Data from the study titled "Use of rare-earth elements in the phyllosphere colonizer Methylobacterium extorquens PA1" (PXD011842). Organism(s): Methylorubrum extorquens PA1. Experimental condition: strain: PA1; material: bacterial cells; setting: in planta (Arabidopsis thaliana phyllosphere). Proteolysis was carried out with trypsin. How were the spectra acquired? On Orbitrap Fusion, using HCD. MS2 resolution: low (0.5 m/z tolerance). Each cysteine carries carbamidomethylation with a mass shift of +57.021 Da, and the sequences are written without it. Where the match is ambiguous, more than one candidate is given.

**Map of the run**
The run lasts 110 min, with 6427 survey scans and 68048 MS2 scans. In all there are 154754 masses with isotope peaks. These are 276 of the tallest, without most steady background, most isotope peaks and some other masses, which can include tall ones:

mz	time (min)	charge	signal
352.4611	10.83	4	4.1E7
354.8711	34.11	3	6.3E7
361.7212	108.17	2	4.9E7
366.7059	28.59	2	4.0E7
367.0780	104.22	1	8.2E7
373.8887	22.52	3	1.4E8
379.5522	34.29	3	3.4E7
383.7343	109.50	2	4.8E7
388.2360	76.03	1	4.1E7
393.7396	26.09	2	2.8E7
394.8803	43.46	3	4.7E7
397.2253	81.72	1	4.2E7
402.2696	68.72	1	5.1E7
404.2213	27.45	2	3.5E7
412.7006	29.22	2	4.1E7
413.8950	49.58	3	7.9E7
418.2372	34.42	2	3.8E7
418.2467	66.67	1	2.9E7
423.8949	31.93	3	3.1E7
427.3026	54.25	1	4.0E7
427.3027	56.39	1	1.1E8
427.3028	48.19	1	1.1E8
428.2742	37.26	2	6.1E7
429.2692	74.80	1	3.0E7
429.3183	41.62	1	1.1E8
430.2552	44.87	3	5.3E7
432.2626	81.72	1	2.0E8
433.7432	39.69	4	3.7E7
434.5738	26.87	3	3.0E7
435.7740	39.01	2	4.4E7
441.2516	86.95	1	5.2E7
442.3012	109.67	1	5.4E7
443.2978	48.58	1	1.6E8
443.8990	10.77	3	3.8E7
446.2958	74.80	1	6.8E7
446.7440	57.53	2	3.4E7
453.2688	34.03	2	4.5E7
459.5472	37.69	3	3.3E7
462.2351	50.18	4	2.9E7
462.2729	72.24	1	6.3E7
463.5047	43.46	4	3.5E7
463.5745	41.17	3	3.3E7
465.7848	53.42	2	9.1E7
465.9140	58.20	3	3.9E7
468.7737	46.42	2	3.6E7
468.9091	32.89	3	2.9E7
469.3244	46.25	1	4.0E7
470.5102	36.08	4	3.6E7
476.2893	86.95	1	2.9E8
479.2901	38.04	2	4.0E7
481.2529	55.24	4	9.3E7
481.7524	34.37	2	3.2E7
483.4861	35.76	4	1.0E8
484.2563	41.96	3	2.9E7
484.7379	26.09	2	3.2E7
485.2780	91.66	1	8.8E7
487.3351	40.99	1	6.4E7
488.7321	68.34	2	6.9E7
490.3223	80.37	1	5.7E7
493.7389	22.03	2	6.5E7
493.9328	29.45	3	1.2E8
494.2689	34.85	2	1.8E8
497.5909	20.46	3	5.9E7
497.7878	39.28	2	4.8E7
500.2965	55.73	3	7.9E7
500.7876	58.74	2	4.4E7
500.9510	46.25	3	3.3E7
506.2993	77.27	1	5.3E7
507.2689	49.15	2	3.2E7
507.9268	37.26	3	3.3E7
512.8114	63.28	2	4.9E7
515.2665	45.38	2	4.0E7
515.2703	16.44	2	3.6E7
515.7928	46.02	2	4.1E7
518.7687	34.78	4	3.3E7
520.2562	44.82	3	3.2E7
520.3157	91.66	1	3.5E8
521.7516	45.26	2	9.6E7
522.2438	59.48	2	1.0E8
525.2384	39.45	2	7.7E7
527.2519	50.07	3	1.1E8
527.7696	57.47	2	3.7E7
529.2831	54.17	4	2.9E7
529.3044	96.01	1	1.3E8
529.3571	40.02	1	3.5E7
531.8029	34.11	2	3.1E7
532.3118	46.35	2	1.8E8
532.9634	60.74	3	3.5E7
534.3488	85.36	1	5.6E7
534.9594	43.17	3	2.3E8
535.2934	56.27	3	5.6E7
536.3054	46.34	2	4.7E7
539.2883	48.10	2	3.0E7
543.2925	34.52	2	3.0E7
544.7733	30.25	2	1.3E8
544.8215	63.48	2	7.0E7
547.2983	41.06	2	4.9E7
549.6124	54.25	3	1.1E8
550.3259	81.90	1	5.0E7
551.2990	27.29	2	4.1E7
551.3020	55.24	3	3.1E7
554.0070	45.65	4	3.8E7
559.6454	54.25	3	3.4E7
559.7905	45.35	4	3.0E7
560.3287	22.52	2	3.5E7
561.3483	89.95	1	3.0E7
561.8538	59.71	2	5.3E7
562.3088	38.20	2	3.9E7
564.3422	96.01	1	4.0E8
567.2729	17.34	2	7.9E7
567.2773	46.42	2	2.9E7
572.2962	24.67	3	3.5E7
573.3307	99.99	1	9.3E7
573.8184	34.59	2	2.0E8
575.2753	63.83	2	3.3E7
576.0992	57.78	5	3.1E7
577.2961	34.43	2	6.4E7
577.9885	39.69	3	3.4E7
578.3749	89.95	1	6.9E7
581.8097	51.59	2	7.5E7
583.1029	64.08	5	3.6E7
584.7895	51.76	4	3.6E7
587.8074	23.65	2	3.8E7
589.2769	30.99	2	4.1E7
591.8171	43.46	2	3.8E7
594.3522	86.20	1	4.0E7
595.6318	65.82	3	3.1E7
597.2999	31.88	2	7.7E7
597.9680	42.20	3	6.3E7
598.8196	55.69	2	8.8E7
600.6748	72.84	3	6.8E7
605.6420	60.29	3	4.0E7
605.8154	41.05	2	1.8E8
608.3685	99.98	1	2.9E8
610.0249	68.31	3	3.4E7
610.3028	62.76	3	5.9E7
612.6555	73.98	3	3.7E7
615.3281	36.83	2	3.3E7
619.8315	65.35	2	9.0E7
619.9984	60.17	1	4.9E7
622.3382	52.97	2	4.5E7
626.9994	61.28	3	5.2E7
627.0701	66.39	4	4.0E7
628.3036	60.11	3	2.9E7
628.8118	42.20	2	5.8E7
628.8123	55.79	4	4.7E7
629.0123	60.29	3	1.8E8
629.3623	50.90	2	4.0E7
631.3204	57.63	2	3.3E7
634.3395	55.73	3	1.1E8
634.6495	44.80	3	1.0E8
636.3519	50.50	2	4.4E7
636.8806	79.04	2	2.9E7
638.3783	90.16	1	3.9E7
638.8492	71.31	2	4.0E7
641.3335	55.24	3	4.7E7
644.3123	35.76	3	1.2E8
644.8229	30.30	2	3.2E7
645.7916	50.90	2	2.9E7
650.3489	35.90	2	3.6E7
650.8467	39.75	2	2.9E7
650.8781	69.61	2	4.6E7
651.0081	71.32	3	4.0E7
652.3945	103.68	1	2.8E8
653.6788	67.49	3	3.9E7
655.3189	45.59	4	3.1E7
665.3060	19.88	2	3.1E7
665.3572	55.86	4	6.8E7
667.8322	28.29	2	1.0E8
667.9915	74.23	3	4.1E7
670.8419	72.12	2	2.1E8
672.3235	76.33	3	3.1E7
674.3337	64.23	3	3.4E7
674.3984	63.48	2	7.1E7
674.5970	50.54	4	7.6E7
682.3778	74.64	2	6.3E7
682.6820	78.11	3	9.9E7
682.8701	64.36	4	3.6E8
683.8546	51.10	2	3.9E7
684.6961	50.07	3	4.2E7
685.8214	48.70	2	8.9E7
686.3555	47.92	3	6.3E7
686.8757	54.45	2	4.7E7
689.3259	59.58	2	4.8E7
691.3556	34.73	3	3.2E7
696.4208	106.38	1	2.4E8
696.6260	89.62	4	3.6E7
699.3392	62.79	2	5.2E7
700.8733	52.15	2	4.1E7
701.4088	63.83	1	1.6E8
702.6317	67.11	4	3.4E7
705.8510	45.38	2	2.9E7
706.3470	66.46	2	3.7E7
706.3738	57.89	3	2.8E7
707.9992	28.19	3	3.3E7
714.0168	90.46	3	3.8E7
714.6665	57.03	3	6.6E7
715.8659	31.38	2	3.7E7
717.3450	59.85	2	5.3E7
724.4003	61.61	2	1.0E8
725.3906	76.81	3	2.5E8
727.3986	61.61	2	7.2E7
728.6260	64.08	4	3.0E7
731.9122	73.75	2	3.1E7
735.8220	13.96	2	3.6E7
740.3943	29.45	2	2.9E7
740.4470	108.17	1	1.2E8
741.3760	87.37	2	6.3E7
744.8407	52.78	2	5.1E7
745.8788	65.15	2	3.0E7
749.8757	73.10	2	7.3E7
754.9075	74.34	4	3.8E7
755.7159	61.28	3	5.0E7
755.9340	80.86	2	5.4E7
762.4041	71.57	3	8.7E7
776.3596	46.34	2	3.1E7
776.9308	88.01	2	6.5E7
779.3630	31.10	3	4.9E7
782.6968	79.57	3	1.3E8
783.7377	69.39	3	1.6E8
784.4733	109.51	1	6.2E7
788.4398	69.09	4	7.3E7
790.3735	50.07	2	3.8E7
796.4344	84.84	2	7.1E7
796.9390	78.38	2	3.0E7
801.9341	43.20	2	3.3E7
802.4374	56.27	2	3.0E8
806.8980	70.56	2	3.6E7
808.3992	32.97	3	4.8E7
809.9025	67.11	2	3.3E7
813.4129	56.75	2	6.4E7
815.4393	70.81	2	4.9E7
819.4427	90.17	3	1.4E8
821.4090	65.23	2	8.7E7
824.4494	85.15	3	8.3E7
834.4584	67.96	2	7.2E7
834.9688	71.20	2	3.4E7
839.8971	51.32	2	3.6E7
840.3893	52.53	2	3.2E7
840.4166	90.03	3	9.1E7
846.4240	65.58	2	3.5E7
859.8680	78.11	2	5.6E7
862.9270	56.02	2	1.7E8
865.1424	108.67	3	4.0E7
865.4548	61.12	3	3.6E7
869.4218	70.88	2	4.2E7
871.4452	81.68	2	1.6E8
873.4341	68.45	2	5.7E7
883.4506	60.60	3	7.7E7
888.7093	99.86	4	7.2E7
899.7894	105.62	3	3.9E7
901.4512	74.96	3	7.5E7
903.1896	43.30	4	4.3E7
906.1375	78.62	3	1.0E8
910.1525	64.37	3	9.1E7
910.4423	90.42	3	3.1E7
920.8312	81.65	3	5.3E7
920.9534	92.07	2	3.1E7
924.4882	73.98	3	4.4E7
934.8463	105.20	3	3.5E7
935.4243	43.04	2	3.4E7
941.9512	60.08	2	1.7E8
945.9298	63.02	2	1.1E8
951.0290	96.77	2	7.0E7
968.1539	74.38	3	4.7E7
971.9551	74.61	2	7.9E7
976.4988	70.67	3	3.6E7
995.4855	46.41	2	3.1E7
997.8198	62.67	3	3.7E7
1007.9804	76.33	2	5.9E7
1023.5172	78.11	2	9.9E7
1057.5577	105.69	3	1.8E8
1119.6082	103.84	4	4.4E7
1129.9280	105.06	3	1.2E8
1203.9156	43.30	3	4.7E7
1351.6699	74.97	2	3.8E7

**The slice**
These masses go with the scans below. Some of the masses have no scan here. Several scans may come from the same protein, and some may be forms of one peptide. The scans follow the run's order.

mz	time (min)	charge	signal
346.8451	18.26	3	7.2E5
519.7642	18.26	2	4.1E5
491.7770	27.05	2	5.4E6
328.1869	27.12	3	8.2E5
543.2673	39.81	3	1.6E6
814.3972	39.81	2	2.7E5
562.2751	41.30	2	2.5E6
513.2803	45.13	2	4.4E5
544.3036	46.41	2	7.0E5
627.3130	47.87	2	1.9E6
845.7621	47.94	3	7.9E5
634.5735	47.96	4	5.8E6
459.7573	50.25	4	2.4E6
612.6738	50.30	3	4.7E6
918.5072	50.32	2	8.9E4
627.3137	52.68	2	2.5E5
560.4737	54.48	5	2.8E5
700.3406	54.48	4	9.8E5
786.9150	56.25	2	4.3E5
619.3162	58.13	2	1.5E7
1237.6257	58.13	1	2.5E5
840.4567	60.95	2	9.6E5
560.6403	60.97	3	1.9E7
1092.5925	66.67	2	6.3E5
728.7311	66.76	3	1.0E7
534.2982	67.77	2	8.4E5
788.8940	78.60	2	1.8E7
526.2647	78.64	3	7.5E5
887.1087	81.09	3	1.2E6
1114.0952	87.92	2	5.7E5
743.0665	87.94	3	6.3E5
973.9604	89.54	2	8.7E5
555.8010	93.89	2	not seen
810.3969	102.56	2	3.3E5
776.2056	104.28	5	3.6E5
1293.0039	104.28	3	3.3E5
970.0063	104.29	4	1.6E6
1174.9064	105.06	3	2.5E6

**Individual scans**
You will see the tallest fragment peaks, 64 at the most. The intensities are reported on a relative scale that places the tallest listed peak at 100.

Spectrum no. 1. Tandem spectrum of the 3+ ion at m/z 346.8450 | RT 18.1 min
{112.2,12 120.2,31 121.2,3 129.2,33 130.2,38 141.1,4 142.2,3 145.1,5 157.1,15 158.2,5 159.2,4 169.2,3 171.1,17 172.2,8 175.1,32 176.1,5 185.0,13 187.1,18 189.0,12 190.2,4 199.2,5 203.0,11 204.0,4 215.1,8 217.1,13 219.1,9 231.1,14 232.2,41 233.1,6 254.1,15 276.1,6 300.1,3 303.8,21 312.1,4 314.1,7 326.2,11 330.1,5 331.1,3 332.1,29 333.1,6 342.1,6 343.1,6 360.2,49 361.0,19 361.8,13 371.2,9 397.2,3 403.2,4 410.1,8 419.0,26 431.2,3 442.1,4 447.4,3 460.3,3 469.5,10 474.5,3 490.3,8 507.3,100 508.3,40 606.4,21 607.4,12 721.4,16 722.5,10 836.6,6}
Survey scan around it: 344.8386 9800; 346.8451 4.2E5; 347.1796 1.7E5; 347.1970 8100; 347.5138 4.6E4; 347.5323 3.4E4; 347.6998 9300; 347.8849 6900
Assigned peaks: 175.1 y1+ | 232.2 y2+ | 360.2 y3+ | 507.3 y4+ | 254.1 y4++ | 606.4 y5+ | 303.8 y5++ | 721.4 y6+ | 836.6 y7+ | 419.0 y7++ | 469.5 y8++ | 217.1 b4++ | 157.1 y1-H2O+ | 215.1 y2-NH3+ | 490.3 y4-NH3+ | 185.0 b2-H2O+ | 300.1 b3-H2O+ | 203.0 b2+ or y5+++ | 120.2 Imm-F | 508.3 y4+ isotope | 722.5 y6+ isotope
Rank 1: TTDDVFKGR
Certainty: 99%
Source protein: Glutathione-dependent peroxiredoxin (BK022_06825, A0A1S1P7G3, Methylorubrum extorquens)

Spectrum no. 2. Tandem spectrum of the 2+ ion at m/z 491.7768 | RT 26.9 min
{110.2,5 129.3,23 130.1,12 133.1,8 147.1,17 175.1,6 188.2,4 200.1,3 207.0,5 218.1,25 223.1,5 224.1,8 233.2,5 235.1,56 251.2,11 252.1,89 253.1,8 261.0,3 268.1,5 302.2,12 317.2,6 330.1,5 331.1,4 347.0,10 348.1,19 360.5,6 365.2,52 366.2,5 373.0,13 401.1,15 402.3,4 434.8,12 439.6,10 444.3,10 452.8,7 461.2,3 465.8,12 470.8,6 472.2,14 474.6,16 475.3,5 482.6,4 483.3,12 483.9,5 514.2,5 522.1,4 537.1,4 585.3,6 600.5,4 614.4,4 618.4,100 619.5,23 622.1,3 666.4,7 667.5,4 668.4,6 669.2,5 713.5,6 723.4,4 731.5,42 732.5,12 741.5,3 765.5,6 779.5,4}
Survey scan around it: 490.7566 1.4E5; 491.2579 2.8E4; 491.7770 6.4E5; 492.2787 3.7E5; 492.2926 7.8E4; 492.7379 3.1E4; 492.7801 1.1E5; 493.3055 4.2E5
Assigned peaks: 147.1 y1+ | 218.1 y2+ | 317.2 y3+ | 618.4 y6+ | 731.5 y7+ | 434.8 y8++ | 252.1 b2+ | 365.2 b3+ | 666.4 b6+ | 765.5 b7+ | 200.1 y2-H2O+ | 235.1 b2-NH3+ | 348.1 b3-NH3+ | 224.1 a2+ | 619.5 y6+ isotope | 732.5 y7+ isotope
Rank 1: NHLPGFVAK
Certainty: 99%
Source protein: Glutathione-dependent peroxiredoxin (BK022_06825, A0A1S1P7G3, Methylorubrum extorquens)

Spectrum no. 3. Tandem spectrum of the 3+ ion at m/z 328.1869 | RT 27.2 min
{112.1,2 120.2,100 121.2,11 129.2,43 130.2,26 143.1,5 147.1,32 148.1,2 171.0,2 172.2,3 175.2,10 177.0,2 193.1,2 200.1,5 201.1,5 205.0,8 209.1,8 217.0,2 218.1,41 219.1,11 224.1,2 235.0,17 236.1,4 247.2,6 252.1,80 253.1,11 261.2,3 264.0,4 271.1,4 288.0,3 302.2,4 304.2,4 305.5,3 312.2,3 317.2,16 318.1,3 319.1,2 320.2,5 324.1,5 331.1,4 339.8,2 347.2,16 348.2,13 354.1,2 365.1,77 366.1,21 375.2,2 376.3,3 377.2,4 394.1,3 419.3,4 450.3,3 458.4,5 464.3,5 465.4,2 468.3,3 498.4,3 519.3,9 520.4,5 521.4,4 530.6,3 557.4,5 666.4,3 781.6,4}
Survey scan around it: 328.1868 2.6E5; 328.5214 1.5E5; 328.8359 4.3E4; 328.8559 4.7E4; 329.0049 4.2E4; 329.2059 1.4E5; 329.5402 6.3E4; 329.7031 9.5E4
The same neutral mass as scan 2, at another charge and at about the same time. Shared peaks include that scan's b2+, b3+, b6+, y1+, y2+ and y3+.
Assigned peaks: 147.1 y1+ | 218.1 y2+ | 317.2 y3+ | 464.3 y4+ | 261.2 y5++ | 252.1 b2+ | 365.1 b3+ | 519.3 b5+ | 666.4 b6+ | 129.2 y1-H2O+ | 200.1 y2-H2O+ | 235.0 b2-NH3+ | 347.2 b3-H2O+ | 120.2 Imm-F | 366.1 b3+ isotope
Rank 1: NHLPGFVAK
Certainty: 99%
Source protein: Glutathione-dependent peroxiredoxin (BK022_06825, A0A1S1P7G3, Methylorubrum extorquens)

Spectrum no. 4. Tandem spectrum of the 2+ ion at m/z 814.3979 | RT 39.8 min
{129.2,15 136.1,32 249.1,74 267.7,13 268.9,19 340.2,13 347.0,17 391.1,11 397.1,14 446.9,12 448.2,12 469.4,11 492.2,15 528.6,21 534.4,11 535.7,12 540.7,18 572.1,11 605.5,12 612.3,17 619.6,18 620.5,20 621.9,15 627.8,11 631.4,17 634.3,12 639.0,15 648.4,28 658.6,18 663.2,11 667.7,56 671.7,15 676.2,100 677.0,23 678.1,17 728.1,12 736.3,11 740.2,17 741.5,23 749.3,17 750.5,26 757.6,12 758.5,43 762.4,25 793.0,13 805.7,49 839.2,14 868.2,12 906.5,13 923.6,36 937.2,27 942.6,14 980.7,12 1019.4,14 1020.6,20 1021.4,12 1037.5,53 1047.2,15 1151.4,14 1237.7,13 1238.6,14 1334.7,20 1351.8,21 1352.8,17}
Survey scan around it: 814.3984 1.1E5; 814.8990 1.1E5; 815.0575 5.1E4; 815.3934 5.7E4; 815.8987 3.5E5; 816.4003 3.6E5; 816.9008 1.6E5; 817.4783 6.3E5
Assigned peaks: 397.1 y3+ | 534.4 y4+ | 648.4 y5+ | 923.6 y7+ | 1037.5 y8+ | 1237.7 y10+ | 619.6 y10++ | 1351.8 y12+ | 676.2 y12++ | 391.1 b4+ | 980.7 b9+ | 129.2 y1-H2O+ | 631.4 y5-NH3+ | 906.5 y7-NH3+ | 1020.6 y8-NH3+ | 1334.7 y12-NH3+ | 667.7 y12-H2O++ | 249.1 a2+ | 805.7 parent-H2O++ | 136.1 Imm-Y | 1352.8 y12+ isotope
Rank 1: LYGGSINQFNHSYK
Certainty: 99%
Source protein: O-acetylhomoserine/O-acetylserine sulfhydrylase (Mchl_2764, B7KPL7, Methylorubrum extorquens)

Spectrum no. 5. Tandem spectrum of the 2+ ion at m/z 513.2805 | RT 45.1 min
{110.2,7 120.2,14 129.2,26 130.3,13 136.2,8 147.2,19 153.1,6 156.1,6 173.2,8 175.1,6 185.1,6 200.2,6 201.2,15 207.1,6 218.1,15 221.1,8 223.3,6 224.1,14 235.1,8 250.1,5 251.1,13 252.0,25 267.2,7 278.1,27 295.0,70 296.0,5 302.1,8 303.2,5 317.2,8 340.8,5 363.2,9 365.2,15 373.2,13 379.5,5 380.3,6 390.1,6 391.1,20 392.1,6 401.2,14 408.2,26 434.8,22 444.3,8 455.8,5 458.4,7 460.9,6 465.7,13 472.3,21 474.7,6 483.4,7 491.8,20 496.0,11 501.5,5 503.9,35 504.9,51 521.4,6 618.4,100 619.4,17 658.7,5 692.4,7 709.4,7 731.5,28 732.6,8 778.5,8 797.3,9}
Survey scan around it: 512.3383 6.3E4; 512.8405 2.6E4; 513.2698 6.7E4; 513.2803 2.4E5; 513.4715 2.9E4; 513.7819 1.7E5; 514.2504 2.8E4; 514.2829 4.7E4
Against scan 2, the neutral mass is about 43.01 Da heavier. Recurring here: that scan's y1+, y2+, y3+, y6+, y7+ and y8++. Moved by the same mass: scan 2's b2+ to 295.0, b3+ to 408.2, b6+ to 709.4.
Assigned peaks: 147.2 y1+ | 218.1 y2+ | 317.2 y3+ | 521.4 y5+ | 618.4 y6+ | 731.5 y7+ | 434.8 y8++ | 295.0 b2+ | 408.2 b3+ | 709.4 b6+ | 200.2 y2-H2O+ | 201.2 y2-NH3+ | 278.1 b2-NH3+ | 390.1 b3-H2O+ | 391.1 b3-NH3+ | 692.4 b6-NH3+ | 267.2 a2+ | 380.3 a3+ | 503.9 parent-H2O++ | 110.2 Imm-H | 120.2 Imm-F | 392.1 b3-NH3+ isotope | 619.4 y6+ isotope | 732.6 y7+ isotope
Rank 1: [Carbamyl]-NHLPGFVAK
Certainty: 80%
Source protein: Glutathione-dependent peroxiredoxin (BK022_06825, A0A1S1P7G3, Methylorubrum extorquens), if the peptide is right

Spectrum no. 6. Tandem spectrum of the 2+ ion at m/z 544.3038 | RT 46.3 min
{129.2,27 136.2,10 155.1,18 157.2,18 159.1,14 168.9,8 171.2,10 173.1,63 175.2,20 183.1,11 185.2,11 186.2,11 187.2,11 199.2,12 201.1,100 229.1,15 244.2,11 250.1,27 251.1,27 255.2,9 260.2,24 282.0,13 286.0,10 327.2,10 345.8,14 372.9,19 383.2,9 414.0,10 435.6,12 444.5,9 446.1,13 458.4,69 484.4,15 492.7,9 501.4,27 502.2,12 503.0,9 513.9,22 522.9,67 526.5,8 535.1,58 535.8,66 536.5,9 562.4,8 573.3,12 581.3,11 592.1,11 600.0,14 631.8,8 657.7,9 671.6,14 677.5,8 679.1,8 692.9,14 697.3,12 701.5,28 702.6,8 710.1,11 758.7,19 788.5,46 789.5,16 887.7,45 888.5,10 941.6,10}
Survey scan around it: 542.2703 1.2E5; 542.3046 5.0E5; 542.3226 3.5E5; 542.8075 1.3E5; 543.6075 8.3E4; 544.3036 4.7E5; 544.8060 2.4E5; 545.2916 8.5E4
Assigned peaks: 260.2 y2+ | 573.3 y5+ | 701.5 y7+ | 788.5 y8+ | 887.7 y9+ | 201.1 b2+ | 941.6 b10+ | 129.2 y1-H2O+ | 183.1 b2-H2O+ | 697.3 b8-H2O+ | 173.1 a2+ | 444.5 y4+ or y9++ | 535.8 parent-H2O++ | 702.6 y7+ isotope | 789.5 y8+ isotope | 888.5 y9+ isotope
Rank 1: AEVSGAEALLK
Certainty: 99%
Source protein: Glutathione-dependent peroxiredoxin (BK022_06825, A0A1S1P7G3, Methylorubrum extorquens)

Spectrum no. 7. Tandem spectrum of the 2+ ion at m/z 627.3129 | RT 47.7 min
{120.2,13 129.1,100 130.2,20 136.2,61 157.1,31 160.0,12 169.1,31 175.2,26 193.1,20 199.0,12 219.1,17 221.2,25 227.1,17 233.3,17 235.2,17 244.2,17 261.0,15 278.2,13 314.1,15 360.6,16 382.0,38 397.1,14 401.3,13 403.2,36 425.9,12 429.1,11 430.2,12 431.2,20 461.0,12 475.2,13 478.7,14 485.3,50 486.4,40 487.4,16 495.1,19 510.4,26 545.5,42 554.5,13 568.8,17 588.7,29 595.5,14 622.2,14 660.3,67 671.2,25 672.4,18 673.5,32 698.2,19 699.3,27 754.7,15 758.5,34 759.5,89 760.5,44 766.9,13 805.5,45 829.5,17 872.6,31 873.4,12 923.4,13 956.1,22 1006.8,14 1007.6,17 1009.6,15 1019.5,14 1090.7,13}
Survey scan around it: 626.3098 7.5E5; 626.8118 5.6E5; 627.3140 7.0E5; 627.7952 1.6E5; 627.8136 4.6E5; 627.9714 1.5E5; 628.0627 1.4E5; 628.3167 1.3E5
Assigned peaks: 175.2 y1+ | 430.2 y4+ | 545.5 y5+ | 660.3 y6+ | 759.5 y7+ | 872.6 y8+ | 1019.5 y9+ | 510.4 y9++ | 1090.7 y10+ | 235.2 b2+ | 157.1 y1-H2O+ | 760.5 y7+ isotope | 873.4 y8+ isotope
Rank 1: YAM[Oxidation]LVDDGVVR
Certainty: 99%
Source protein: Glutathione-dependent peroxiredoxin (BK022_06825, A0A1S1P7G3, Methylorubrum extorquens)

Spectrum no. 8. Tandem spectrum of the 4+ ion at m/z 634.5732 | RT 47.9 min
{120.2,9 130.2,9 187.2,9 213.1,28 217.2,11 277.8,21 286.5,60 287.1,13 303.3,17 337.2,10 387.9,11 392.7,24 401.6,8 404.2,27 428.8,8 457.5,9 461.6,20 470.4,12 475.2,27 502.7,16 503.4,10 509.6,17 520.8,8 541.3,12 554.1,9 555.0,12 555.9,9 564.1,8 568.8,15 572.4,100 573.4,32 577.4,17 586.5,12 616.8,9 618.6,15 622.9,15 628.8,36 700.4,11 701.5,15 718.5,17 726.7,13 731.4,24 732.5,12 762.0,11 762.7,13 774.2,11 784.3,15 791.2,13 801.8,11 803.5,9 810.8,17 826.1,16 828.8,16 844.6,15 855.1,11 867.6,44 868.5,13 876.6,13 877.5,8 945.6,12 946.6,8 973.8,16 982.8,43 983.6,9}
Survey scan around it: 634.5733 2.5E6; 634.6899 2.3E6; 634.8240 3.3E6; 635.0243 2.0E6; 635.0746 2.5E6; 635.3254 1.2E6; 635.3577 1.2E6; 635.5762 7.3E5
Assigned peaks: 303.3 y3+ | 404.2 y4+ | 475.2 y5+ | 572.4 y6+ | 286.5 y6++ | 784.3 y8+ | 867.6 y18++ | 217.2 b2+ | 187.2 b3++ | 401.6 b7++ | 762.0 b14++ | 826.1 b16++ | 876.6 b17++ | 982.8 b19++ | 392.7 y8++ or b7-H2O++ | 120.2 Imm-F | 573.4 y6+ isotope
Rank 1: TDRQPGFNTLAIHAGATPDPATGAR
Certainty: 99%
Source protein: O-acetylhomoserine/O-acetylserine sulfhydrylase (Mchl_2764, B7KPL7, Methylorubrum extorquens)

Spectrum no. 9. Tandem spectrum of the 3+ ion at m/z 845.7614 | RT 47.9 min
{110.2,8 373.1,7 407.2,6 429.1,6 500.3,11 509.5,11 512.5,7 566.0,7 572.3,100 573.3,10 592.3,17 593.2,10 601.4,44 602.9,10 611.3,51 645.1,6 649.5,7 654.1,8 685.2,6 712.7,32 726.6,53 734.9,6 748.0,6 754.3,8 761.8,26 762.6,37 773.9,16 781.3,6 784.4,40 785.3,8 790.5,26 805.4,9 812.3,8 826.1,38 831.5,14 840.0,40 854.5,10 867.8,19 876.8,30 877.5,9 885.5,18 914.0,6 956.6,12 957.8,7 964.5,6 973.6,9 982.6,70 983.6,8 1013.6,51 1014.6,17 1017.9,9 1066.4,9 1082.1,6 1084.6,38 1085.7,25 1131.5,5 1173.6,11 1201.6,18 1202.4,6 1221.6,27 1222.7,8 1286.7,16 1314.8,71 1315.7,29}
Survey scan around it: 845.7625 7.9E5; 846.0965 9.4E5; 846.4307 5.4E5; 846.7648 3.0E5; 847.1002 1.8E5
The same neutral mass as scan 8, at another charge and at about the same time. The peaks in common include that scan's b14++, b16++, b17++, b19++, y6+ and y8+.
Assigned peaks: 572.3 y6+ | 784.4 y8+ | 885.5 y9+ | 956.6 y10+ | 1013.6 y11+ | 1084.6 y12+ | 1221.6 y13+ | 611.3 y13++ | 1017.9 y21++ | 1082.1 y22++ | 773.9 y23+++ | 812.3 y24+++ | 373.1 b3+ | 509.5 b9++ | 566.0 b10++ | 1201.6 b11+ | 601.4 b11++ | 1314.8 b12+ | 726.6 b13++ | 761.8 b14++ | 790.5 b15++ | 826.1 b16++ | 876.8 b17++ | 982.6 b19++ | 973.6 b19-H2O++ | 867.8 y18++ or b17-H2O++ | 840.0 parent-H2O+++ | 110.2 Imm-H | 573.3 y6+ isotope | 957.8 y10+ isotope | 1014.6 y11+ isotope | 1085.7 y12+ isotope | 1222.7 y13+ isotope | 1315.7 b12+ isotope
Rank 1: TDRQPGFNTLAIHAGATPDPATGAR
Certainty: 99%
Source protein: O-acetylhomoserine/O-acetylserine sulfhydrylase (Mchl_2764, B7KPL7, Methylorubrum extorquens)

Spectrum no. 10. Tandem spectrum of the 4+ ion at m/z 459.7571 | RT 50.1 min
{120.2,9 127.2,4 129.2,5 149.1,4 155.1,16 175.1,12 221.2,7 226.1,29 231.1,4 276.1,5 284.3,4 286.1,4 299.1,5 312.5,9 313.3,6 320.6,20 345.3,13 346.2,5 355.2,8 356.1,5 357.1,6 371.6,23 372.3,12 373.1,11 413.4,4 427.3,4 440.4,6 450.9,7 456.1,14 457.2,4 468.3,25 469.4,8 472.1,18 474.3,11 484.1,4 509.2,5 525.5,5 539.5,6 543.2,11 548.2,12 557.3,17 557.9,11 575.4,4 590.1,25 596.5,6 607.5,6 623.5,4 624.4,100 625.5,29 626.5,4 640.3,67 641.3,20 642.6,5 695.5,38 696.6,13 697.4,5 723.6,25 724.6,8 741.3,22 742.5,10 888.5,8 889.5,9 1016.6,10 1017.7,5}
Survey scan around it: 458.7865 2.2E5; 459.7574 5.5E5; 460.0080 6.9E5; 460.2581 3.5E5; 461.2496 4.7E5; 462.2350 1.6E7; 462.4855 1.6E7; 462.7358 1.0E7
Assigned peaks: 175.1 y1+ | 472.1 y3+ | 543.2 y4+ | 640.3 y5+ | 741.3 y6+ | 888.5 y7+ | 1016.6 y9+ | 557.3 y10++ | 355.2 b3+ | 468.3 b4+ | 284.3 b5++ | 624.4 b6+ | 723.6 b7+ | 695.5 a7+ | 320.6 y5++ or y8+++ | 548.2 b11++ or y10-H2O++ | 120.2 Imm-F | 469.4 b4+ isotope | 625.5 b6+ isotope | 641.3 y5+ isotope | 724.6 b7+ isotope | 742.5 y6+ isotope | 1017.7 y9+ isotope
Rank 1: RVVLVGVPGAFTPACHR
Certainty: 99%
Source protein: Glutathione-dependent peroxiredoxin (BK022_06825, A0A1S1P7G3, Methylorubrum extorquens)

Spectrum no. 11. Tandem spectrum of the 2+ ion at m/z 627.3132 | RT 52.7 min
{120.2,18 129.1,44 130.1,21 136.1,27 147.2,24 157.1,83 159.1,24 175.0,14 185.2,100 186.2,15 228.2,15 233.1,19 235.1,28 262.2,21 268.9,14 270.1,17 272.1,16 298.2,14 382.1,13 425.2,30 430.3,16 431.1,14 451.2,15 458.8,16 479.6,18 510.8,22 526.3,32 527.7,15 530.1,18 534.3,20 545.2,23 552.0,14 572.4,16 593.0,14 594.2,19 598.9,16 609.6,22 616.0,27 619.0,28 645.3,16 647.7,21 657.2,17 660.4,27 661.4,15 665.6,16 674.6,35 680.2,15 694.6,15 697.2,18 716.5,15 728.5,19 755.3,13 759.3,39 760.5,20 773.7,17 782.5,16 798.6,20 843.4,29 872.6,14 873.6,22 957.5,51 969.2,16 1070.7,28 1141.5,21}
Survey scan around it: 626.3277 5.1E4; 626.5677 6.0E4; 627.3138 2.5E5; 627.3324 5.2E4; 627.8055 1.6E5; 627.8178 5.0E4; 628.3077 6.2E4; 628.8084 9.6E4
Same precursor as scan 7, but 5 min later. The peaks in common include scan 7's b2+, y1+, y4+, y5+, y6+, y7+ and y8+.
Assigned peaks: 175.0 y1+ | 430.3 y4+ | 545.2 y5+ | 660.4 y6+ | 759.3 y7+ | 872.6 y8+ | 235.1 b2+ | 382.1 b3+ | 594.2 b5+ | 157.1 y1-H2O+ | 661.4 y6+ isotope
Rank 1: YAM[Oxidation]LVDDGVVR
Certainty: 90%
Source protein: Glutathione-dependent peroxiredoxin (BK022_06825, A0A1S1P7G3, Methylorubrum extorquens)

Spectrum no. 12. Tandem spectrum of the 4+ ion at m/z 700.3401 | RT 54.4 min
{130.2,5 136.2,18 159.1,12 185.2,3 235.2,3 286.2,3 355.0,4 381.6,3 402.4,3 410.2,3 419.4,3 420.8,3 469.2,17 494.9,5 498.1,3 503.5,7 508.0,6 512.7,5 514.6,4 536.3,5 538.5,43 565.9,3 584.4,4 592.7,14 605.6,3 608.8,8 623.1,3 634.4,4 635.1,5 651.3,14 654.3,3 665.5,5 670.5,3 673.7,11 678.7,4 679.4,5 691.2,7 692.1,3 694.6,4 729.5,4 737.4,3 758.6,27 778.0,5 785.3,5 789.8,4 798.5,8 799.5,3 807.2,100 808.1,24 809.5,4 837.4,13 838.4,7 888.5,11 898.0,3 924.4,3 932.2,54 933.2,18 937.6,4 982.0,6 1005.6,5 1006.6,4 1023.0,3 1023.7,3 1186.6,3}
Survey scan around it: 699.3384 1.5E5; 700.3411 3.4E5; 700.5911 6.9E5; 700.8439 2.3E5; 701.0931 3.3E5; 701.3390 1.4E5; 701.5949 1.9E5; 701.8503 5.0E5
Assigned peaks: 673.7 y11++ | 758.6 y13++ | 807.2 y14++ | 538.5 y14+++ | 888.5 y15++ | 592.7 y15+++ | 932.2 y16++ | 536.3 b5+ | 651.3 b6+ | 837.4 b7+ | 1186.6 b10+ | 136.2 Imm-Y | 159.1 Imm-W | 838.4 b7+ isotope
Rank 1: NHANVDWVSYPGLESDRYHALAQR
Certainty: 99%
Source protein: O-acetylhomoserine/O-acetylserine sulfhydrylase (Mchl_2764, B7KPL7, Methylorubrum extorquens)

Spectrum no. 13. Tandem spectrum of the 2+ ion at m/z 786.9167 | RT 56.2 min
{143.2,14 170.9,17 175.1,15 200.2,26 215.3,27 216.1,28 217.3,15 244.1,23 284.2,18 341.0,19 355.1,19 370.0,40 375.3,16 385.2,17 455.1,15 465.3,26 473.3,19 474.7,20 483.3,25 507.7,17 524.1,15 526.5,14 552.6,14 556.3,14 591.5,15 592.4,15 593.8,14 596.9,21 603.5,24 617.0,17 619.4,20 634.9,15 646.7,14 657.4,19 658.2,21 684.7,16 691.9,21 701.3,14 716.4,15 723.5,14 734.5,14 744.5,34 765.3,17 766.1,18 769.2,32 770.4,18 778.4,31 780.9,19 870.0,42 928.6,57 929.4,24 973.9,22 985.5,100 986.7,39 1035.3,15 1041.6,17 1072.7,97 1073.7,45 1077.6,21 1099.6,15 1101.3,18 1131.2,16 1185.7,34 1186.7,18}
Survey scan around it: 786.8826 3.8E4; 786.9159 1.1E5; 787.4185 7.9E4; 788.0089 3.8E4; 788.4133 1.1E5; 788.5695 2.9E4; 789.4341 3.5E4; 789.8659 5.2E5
Assigned peaks: 175.1 y1+ | 375.3 y3+ | 603.5 y5+ | 716.4 y6+ | 928.6 y8+ | 985.5 y9+ | 1072.7 y10+ | 1185.7 y11+ | 143.2 b2+ | 200.2 b3+ | 370.0 b5-H2O+ | 483.3 b6-H2O+ | 473.3 a6+ | 778.4 parent-H2O++ | 1073.7 y10+ isotope | 1186.7 y11+ isotope
Rank 1: AAGSTLSGPDIVETVR
Certainty: 99%
Source protein: Cytochrome b561 bacterial/Ni-hydrogenase domain-containing protein (TK0001_2413, A0A2N9ANV6, Methylorubrum extorquens)

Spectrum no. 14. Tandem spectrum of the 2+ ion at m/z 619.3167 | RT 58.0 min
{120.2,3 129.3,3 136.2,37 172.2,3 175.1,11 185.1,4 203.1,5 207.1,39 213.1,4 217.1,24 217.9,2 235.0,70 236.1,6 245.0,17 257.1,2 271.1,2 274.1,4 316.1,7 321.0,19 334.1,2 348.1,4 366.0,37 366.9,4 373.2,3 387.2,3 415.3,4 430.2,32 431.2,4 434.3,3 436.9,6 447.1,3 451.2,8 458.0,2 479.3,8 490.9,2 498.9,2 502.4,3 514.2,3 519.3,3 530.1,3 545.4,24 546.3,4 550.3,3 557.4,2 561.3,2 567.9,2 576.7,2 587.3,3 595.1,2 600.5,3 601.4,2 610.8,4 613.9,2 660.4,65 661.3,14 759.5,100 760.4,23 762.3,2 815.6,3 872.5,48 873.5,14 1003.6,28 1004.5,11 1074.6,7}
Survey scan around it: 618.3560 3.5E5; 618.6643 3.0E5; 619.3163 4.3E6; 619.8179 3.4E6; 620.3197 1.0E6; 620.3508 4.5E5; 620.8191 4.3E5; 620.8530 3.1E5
Compared with scan 7, the neutral mass is about 15.99 Da lighter. The peaks in common include scan 7's b2+, y1+, y4+, y5+, y6+, y7+ and y8+. Moved by the same mass, divided by the ion's charge: that scan's y9+ to 1003.6, y9++ to 502.4, y10+ to 1074.6.
Assigned peaks: 175.1 y1+ | 274.1 y2+ | 373.2 y3+ | 430.2 y4+ | 545.4 y5+ | 660.4 y6+ | 759.5 y7+ | 872.5 y8+ | 436.9 y8++ | 1003.6 y9+ | 502.4 y9++ | 1074.6 y10+ | 235.0 b2+ | 366.0 b3+ | 479.3 b4+ | 257.1 y2-NH3+ | 217.1 b2-H2O+ | 348.1 b3-H2O+ | 207.1 a2+ | 451.2 a4+ | 366.9 b3+ isotope | 431.2 y4+ isotope | 546.3 y5+ isotope | 661.3 y6+ isotope | 760.4 y7+ isotope | 873.5 y8+ isotope | 1004.5 y9+ isotope
Rank 1: YAMLVDDGVVR
Certainty: 99%
Source protein: Glutathione-dependent peroxiredoxin (BK022_06825, A0A1S1P7G3, Methylorubrum extorquens)

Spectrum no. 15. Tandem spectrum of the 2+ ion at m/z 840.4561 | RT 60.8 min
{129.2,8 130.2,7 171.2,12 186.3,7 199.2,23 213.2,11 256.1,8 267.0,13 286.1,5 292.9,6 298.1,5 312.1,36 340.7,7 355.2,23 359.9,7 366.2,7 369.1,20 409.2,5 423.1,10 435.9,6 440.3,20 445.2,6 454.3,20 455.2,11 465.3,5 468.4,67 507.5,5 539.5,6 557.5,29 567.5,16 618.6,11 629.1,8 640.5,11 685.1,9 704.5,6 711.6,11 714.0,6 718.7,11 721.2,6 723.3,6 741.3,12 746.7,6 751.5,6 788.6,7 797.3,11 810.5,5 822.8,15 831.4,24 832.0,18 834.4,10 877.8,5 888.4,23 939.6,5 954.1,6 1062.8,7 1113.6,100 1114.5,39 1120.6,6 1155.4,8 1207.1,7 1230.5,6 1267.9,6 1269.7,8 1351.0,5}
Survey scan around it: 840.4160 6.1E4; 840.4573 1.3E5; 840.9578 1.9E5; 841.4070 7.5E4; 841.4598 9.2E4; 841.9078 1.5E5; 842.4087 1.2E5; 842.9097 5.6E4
Compared with scan 10, this peptide measures about 156.10 Da lighter. Recurring here: scan 10's y5+, y6+, y7+ and y10++. Shifted by that mass: that scan's b3+ to 199.2 (b2+ here), b6+ to 468.4 (b5+ here), b7+ to 567.5 (b6+ here).
Assigned peaks: 640.5 y5+ | 741.3 y6+ | 888.4 y7+ | 1113.6 y10+ | 557.5 y10++ | 1269.7 y12+ | 685.1 y13++ | 199.2 b2+ | 468.4 b5+ | 567.5 b6+ | 939.6 b10+ | 454.3 y3-H2O+ | 723.3 y6-H2O+ | 171.2 a2+ | 440.3 a5+ | 539.5 a6+ | 312.1 y2+ or b3+ | 831.4 parent-H2O++ | 1114.5 y10+ isotope
Rank 1: VVLVGVPGAFTPACHR
Certainty: 99%
Source protein: Glutathione-dependent peroxiredoxin (BK022_06825, A0A1S1P7G3, Methylorubrum extorquens)

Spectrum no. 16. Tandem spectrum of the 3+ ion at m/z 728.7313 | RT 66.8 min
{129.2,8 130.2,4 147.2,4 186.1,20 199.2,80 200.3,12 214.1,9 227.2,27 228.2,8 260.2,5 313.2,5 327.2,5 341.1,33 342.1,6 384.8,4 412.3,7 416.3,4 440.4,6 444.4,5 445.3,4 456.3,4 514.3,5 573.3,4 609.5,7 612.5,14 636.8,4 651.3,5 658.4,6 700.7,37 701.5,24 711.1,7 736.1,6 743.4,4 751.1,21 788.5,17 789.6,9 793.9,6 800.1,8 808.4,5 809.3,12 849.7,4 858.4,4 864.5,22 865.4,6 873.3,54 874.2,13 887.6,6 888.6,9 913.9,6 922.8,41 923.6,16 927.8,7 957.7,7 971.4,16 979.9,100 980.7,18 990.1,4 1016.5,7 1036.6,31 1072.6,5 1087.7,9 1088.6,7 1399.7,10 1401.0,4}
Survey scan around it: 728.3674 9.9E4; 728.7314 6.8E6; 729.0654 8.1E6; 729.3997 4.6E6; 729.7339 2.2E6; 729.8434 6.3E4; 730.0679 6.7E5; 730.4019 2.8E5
Relative to scan 6, the neutral mass is about 1096.58 Da heavier. Shared peaks include that scan's y2+, y5+, y8+ and y9+.
Assigned peaks: 147.2 y1+ | 260.2 y2+ | 573.3 y5+ | 788.5 y8+ | 887.6 y9+ | 1016.5 y10+ | 1087.7 y11+ | 1399.7 y14+ | 700.7 y14++ | 751.1 y15++ | 808.4 y16++ | 873.3 y17++ | 922.8 y18++ | 979.9 y19++ | 227.2 b2+ | 341.1 b3+ | 440.4 b4+ | 199.2 a2+ | 313.2 a3+ | 412.3 a4+ | 789.6 y8+ isotope | 1088.6 y11+ isotope
Rank 1: ILNVEDTPSKAEVSGAEALLK
Certainty: 99%
Source protein: Glutathione-dependent peroxiredoxin (BK022_06825, A0A1S1P7G3, Methylorubrum extorquens)

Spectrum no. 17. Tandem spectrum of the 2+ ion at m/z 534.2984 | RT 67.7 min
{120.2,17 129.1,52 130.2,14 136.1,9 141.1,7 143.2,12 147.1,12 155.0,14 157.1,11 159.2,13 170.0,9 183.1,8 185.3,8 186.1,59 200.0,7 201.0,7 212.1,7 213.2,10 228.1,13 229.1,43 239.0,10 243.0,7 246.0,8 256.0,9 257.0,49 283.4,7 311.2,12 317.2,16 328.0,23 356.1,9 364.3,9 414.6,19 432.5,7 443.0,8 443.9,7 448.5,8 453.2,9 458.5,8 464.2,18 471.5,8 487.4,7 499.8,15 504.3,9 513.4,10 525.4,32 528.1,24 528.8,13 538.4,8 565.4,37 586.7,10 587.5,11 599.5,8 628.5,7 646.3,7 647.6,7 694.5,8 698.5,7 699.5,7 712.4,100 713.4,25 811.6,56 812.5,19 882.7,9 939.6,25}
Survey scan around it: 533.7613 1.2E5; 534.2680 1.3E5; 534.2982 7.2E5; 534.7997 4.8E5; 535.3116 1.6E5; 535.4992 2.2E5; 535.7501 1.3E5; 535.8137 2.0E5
Assigned peaks: 147.1 y1+ | 317.2 y3+ | 464.2 y4+ | 565.4 y5+ | 283.4 y5++ | 712.4 y6+ | 811.6 y7+ | 882.7 y8+ | 939.6 y9+ | 129.1 b2+ | 186.1 b3+ | 257.0 b4+ | 356.1 b5+ | 239.0 b4-H2O+ | 229.1 a4+ | 525.4 parent-H2O++ | 120.2 Imm-F | 713.4 y6+ isotope | 812.5 y7+ isotope
Rank 1: GAGAVFTFGLK
Certainty: 99%
Source protein: O-acetylhomoserine/O-acetylserine sulfhydrylase (Mchl_2764, B7KPL7, Methylorubrum extorquens)

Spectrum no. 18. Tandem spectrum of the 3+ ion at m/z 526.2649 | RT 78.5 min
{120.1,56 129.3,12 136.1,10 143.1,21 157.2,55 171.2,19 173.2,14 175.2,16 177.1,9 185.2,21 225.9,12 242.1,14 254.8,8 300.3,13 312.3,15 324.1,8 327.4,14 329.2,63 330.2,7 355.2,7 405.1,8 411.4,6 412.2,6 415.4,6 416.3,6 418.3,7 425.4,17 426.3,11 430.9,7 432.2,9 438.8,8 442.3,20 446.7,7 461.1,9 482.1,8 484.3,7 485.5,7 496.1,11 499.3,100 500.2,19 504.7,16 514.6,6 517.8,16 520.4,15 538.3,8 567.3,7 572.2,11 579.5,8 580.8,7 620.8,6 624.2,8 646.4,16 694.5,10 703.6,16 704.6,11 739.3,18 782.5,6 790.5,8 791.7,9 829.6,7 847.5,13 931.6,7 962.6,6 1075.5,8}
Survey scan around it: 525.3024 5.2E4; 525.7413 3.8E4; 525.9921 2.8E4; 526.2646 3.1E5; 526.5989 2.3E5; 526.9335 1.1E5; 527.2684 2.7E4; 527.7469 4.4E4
Assigned peaks: 175.2 y1+ | 329.2 y3+ | 442.3 y4+ | 499.3 y5+ | 646.4 y6+ | 703.6 y7+ | 790.5 y8+ | 847.5 y9+ | 962.6 y10+ | 185.2 b2+ | 242.1 b3+ | 355.2 b4+ | 484.3 b5+ | 931.6 b10+ | 312.3 y3-NH3+ | 425.4 y4-NH3+ | 415.4 y9-H2O++ | 1075.5 y11-H2O+ | 538.3 y11-H2O++ | 157.2 a2+ or y1-H2O+ | 520.4 parent-H2O+++ | 120.1 Imm-F | 500.2 y5+ isotope
Rank 1: AIGLEMDGSGFGLGPR
Certainty: 99%
Source protein: Glutathione-dependent peroxiredoxin (BK022_06825, A0A1S1P7G3, Methylorubrum extorquens)

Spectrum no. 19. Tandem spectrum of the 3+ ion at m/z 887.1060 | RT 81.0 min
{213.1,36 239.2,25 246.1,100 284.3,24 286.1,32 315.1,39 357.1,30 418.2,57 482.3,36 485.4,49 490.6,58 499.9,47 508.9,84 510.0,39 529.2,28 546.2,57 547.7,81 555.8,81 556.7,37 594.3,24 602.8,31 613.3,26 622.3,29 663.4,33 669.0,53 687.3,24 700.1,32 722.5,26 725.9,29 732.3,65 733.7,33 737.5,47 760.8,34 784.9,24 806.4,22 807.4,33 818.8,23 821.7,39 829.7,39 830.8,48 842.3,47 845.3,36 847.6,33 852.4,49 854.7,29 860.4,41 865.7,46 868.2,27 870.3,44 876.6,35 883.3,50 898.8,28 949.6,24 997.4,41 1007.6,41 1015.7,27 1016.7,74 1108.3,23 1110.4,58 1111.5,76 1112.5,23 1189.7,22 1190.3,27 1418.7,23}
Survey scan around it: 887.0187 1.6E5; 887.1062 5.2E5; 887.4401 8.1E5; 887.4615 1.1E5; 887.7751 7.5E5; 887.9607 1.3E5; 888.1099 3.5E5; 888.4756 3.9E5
Assigned peaks: 246.1 y2+ | 418.2 y4+ | 546.2 y5+ | 732.3 y6+ | 1007.6 y8+ | 1108.3 y9+ | 883.3 b9+ | 997.4 b11+ | 1110.4 b12+ | 555.8 b12++ | 529.2 y5-NH3+ | 860.4 y7+ or y16++
Rank 1: FLGGHGNSIGGLIVDGGTFQWQGDAR
Certainty: 90%
Source protein: O-acetylhomoserine/O-acetylserine sulfhydrylase (Mchl_2764, B7KPL7, Methylorubrum extorquens)

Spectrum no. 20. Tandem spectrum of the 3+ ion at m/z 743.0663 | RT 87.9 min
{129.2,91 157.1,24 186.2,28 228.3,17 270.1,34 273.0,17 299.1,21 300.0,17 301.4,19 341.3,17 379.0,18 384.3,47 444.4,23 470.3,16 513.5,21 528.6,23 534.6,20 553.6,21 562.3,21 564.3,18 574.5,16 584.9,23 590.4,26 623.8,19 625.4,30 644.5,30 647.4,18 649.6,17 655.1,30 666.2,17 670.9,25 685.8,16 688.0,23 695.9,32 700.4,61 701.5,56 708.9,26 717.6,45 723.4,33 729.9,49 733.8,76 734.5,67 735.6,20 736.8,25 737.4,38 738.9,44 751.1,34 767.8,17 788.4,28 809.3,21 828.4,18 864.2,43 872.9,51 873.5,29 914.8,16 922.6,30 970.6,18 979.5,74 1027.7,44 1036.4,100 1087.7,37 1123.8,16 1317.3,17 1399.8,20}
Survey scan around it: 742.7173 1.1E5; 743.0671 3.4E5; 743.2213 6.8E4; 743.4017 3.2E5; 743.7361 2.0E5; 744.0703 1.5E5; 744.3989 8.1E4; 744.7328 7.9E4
Compared with scan 16, this peptide measures about 43.00 Da heavier. The peaks in common include scan 16's y8+, y11+, y14+, y14++, y15++, y17++, y18++ and y19++. Shifted by that mass: that scan's b2+ to 270.1, b3+ to 384.3.
Assigned peaks: 444.4 y4+ | 644.5 y6+ | 788.4 y8+ | 1087.7 y11+ | 1399.8 y14+ | 700.4 y14++ | 751.1 y15++ | 872.9 y17++ | 922.6 y18++ | 979.5 y19++ | 1036.4 y20++ | 157.1 b1+ | 270.1 b2+ | 384.3 b3+ | 828.4 b7+ | 670.9 b12++ | 970.6 y19-H2O++ | 129.2 a1+ or y1-H2O+ | 737.4 parent-H2O+++
Rank 1: [Carbamyl]-ILNVEDTPSKAEVSGAEALLK
Certainty: 85%
Source protein: Glutathione-dependent peroxiredoxin (BK022_06825, A0A1S1P7G3, Methylorubrum extorquens)

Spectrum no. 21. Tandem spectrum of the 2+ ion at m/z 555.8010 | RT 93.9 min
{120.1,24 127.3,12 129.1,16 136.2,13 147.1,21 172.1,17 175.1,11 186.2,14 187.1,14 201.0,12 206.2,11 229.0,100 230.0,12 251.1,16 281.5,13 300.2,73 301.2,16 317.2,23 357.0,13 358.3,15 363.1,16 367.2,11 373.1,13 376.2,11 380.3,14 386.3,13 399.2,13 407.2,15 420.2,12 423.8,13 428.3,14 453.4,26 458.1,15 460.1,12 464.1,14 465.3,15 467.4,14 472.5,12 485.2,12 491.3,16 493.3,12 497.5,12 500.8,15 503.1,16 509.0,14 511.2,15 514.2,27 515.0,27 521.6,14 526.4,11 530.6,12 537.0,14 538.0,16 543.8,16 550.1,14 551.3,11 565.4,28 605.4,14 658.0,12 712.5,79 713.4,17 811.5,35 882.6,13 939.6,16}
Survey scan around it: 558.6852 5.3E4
Against scan 17, this peptide measures about 43.01 Da heavier. Shared peaks include scan 17's y1+, y3+, y5+, y6+, y7+, y8+ and y9+. Shifted by that mass: scan 17's b2+ to 172.1, b3+ to 229.0, b4+ to 300.2, b5+ to 399.2.
Assigned peaks: 147.1 y1+ | 317.2 y3+ | 565.4 y5+ | 712.5 y6+ | 811.5 y7+ | 882.6 y8+ | 939.6 y9+ | 172.1 b2+ | 229.0 b3+ | 300.2 b4+ | 399.2 b5+ | 129.1 y1-H2O+ | 201.0 a3+ | 120.1 Imm-F | 713.4 y6+ isotope
Rank 1: [Carbamyl]-GAGAVFTFGLK
Certainty: 90%
Source protein: O-acetylhomoserine/O-acetylserine sulfhydrylase (Mchl_2764, B7KPL7, Methylorubrum extorquens)

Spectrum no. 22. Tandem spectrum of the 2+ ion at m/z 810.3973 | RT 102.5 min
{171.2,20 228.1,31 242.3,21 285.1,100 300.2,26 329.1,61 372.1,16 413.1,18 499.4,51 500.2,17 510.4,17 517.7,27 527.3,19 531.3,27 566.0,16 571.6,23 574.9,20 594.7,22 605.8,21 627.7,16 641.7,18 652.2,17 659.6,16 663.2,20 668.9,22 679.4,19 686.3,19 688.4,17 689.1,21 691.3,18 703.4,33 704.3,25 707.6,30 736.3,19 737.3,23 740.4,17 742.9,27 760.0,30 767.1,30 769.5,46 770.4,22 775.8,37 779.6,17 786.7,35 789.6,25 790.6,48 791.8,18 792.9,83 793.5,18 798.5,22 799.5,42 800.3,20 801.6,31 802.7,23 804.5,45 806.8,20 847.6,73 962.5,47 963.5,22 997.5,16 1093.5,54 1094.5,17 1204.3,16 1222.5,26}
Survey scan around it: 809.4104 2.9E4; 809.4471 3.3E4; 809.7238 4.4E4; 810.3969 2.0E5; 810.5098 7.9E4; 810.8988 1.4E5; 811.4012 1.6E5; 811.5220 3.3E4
Relative to scan 18, the neutral mass is about 43.01 Da heavier. Recurring here: that scan's y3+, y5+, y7+, y8+, y9+ and y10+. Shifted by that mass: that scan's b2+ to 228.1, b3+ to 285.1, b5+ to 527.3.
Assigned peaks: 329.1 y3+ | 499.4 y5+ | 703.4 y7+ | 790.6 y8+ | 847.6 y9+ | 962.5 y10+ | 1093.5 y11+ | 1222.5 y12+ | 228.1 b2+ | 285.1 b3+ | 527.3 b5+ | 801.6 parent-H2O++ | 500.2 y5+ isotope | 791.8 y8+ isotope | 963.5 y10+ isotope | 1094.5 y11+ isotope
Rank 1: [Carbamyl]-AIGLEMDGSGFGLGPR
Certainty: 80%
Source protein: Glutathione-dependent peroxiredoxin (BK022_06825, A0A1S1P7G3, Methylorubrum extorquens), if the peptide is right

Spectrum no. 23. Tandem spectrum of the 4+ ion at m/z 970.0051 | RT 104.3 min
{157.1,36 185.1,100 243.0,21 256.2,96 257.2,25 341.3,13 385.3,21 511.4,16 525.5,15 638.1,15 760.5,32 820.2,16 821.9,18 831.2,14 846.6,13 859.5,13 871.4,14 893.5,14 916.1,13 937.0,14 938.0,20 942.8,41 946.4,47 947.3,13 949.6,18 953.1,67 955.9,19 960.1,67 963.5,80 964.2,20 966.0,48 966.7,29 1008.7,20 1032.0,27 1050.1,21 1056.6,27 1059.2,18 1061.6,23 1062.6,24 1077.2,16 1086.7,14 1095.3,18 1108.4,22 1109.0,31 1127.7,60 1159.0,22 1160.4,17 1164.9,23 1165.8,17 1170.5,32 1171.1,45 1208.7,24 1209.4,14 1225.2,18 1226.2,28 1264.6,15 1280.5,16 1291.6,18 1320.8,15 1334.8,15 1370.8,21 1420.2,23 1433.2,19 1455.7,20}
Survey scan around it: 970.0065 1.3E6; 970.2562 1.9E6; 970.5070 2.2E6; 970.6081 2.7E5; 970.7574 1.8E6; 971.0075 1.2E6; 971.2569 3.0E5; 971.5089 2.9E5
Assigned peaks: 1061.6 y10+ | 1320.8 y12+ | 1291.6 y24++ | 1334.8 y25++ | 1455.7 y28++ | 1032.0 y30+++ | 1108.4 y33+++ | 1127.7 y34+++ | 1170.5 y35+++ | 185.1 b2+ | 256.2 b3+ | 385.3 y4-H2O+ | 157.1 a2+ | 341.3 a4+ | 1159.0 y21++ or b35+++
Rank 1: IAALEGGTAALAVASGHAAEFLTLHALMQPGDEFIAANK
Certainty: 90%
Source protein: O-acetylhomoserine/O-acetylserine sulfhydrylase (Mchl_2764, B7KPL7, Methylorubrum extorquens)

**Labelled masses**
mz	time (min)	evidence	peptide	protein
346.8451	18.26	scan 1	TTDDVFKGR	Glutathione-dependent peroxiredoxin (A0A1S1P7G3)
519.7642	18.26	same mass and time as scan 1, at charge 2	TTDDVFKGR	Glutathione-dependent peroxiredoxin (A0A1S1P7G3)
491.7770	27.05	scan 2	NHLPGFVAK	Glutathione-dependent peroxiredoxin (A0A1S1P7G3)
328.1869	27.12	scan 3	NHLPGFVAK	Glutathione-dependent peroxiredoxin (A0A1S1P7G3)
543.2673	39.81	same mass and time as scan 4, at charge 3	LYGGSINQFNHSYK	O-acetylhomoserine/O-acetylserine sulfhydrylase (B7KPL7)
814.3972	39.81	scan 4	LYGGSINQFNHSYK	O-acetylhomoserine/O-acetylserine sulfhydrylase (B7KPL7)
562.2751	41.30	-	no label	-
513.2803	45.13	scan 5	[Carbamyl]-NHLPGFVAK (uncertain)	Glutathione-dependent peroxiredoxin (A0A1S1P7G3), if the peptide is right
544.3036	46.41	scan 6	AEVSGAEALLK	Glutathione-dependent peroxiredoxin (A0A1S1P7G3)
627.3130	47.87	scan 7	YAM[Oxidation]LVDDGVVR	Glutathione-dependent peroxiredoxin (A0A1S1P7G3)
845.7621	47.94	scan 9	TDRQPGFNTLAIHAGATPDPATGAR	O-acetylhomoserine/O-acetylserine sulfhydrylase (B7KPL7)
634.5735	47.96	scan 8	TDRQPGFNTLAIHAGATPDPATGAR	O-acetylhomoserine/O-acetylserine sulfhydrylase (B7KPL7)
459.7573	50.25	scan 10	RVVLVGVPGAFTPACHR	Glutathione-dependent peroxiredoxin (A0A1S1P7G3)
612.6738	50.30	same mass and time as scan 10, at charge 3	RVVLVGVPGAFTPACHR	Glutathione-dependent peroxiredoxin (A0A1S1P7G3)
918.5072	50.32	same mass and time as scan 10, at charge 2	RVVLVGVPGAFTPACHR	Glutathione-dependent peroxiredoxin (A0A1S1P7G3)
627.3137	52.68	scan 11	YAM[Oxidation]LVDDGVVR	Glutathione-dependent peroxiredoxin (A0A1S1P7G3)
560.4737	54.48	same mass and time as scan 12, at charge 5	NHANVDWVSYPGLESDRYHALAQR	O-acetylhomoserine/O-acetylserine sulfhydrylase (B7KPL7)
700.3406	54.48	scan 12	NHANVDWVSYPGLESDRYHALAQR	O-acetylhomoserine/O-acetylserine sulfhydrylase (B7KPL7)
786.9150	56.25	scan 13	AAGSTLSGPDIVETVR	Cytochrome b561 bacterial/Ni-hydrogenase domain-containing protein (A0A2N9ANV6)
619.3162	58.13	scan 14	YAMLVDDGVVR	Glutathione-dependent peroxiredoxin (A0A1S1P7G3)
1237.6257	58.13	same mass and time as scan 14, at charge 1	YAMLVDDGVVR	Glutathione-dependent peroxiredoxin (A0A1S1P7G3)
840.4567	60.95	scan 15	VVLVGVPGAFTPACHR	Glutathione-dependent peroxiredoxin (A0A1S1P7G3)
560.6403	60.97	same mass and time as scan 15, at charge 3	VVLVGVPGAFTPACHR	Glutathione-dependent peroxiredoxin (A0A1S1P7G3)
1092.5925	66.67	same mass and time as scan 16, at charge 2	ILNVEDTPSKAEVSGAEALLK	Glutathione-dependent peroxiredoxin (A0A1S1P7G3)
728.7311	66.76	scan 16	ILNVEDTPSKAEVSGAEALLK	Glutathione-dependent peroxiredoxin (A0A1S1P7G3)
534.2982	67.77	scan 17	GAGAVFTFGLK	O-acetylhomoserine/O-acetylserine sulfhydrylase (B7KPL7)
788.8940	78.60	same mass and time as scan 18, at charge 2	AIGLEMDGSGFGLGPR	Glutathione-dependent peroxiredoxin (A0A1S1P7G3)
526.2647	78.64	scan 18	AIGLEMDGSGFGLGPR	Glutathione-dependent peroxiredoxin (A0A1S1P7G3)
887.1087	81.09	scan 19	FLGGHGNSIGGLIVDGGTFQWQGDAR	O-acetylhomoserine/O-acetylserine sulfhydrylase (B7KPL7)
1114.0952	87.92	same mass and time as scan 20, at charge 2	[Carbamyl]-ILNVEDTPSKAEVSGAEALLK	Glutathione-dependent peroxiredoxin (A0A1S1P7G3)
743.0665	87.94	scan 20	[Carbamyl]-ILNVEDTPSKAEVSGAEALLK	Glutathione-dependent peroxiredoxin (A0A1S1P7G3)
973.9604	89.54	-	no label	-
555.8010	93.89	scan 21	[Carbamyl]-GAGAVFTFGLK	O-acetylhomoserine/O-acetylserine sulfhydrylase (B7KPL7)
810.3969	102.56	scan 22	[Carbamyl]-AIGLEMDGSGFGLGPR (uncertain)	Glutathione-dependent peroxiredoxin (A0A1S1P7G3), if the peptide is right
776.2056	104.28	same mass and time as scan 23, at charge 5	IAALEGGTAALAVASGHAAEFLTLHALMQPGDEFIAANK	O-acetylhomoserine/O-acetylserine sulfhydrylase (B7KPL7)
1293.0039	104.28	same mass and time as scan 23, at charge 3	IAALEGGTAALAVASGHAAEFLTLHALMQPGDEFIAANK	O-acetylhomoserine/O-acetylserine sulfhydrylase (B7KPL7)
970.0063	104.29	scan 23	IAALEGGTAALAVASGHAAEFLTLHALMQPGDEFIAANK	O-acetylhomoserine/O-acetylserine sulfhydrylase (B7KPL7)
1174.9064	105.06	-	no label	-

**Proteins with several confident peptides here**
- Scans 1, 2, 3, 6, 7, 10, 11, 14, 15, 16, 18 and 20: 8 peptides of Glutathione-dependent peroxiredoxin (BK022_06825, A0A1S1P7G3, Methylorubrum extorquens). These scans cover residues 26-60, 108-123 and 127-158 of its 160 residues. Scans 5 and 22 may belong here too.
- Scans 4, 8, 9, 12, 17, 19, 21 and 23: 6 peptides of O-acetylhomoserine/O-acetylserine sulfhydrylase (Mchl_2764, B7KPL7, Methylorubrum extorquens). These scans cover residues 2-26, 72-124, 210-235, 311-334 and 339-349 of its 426 residues.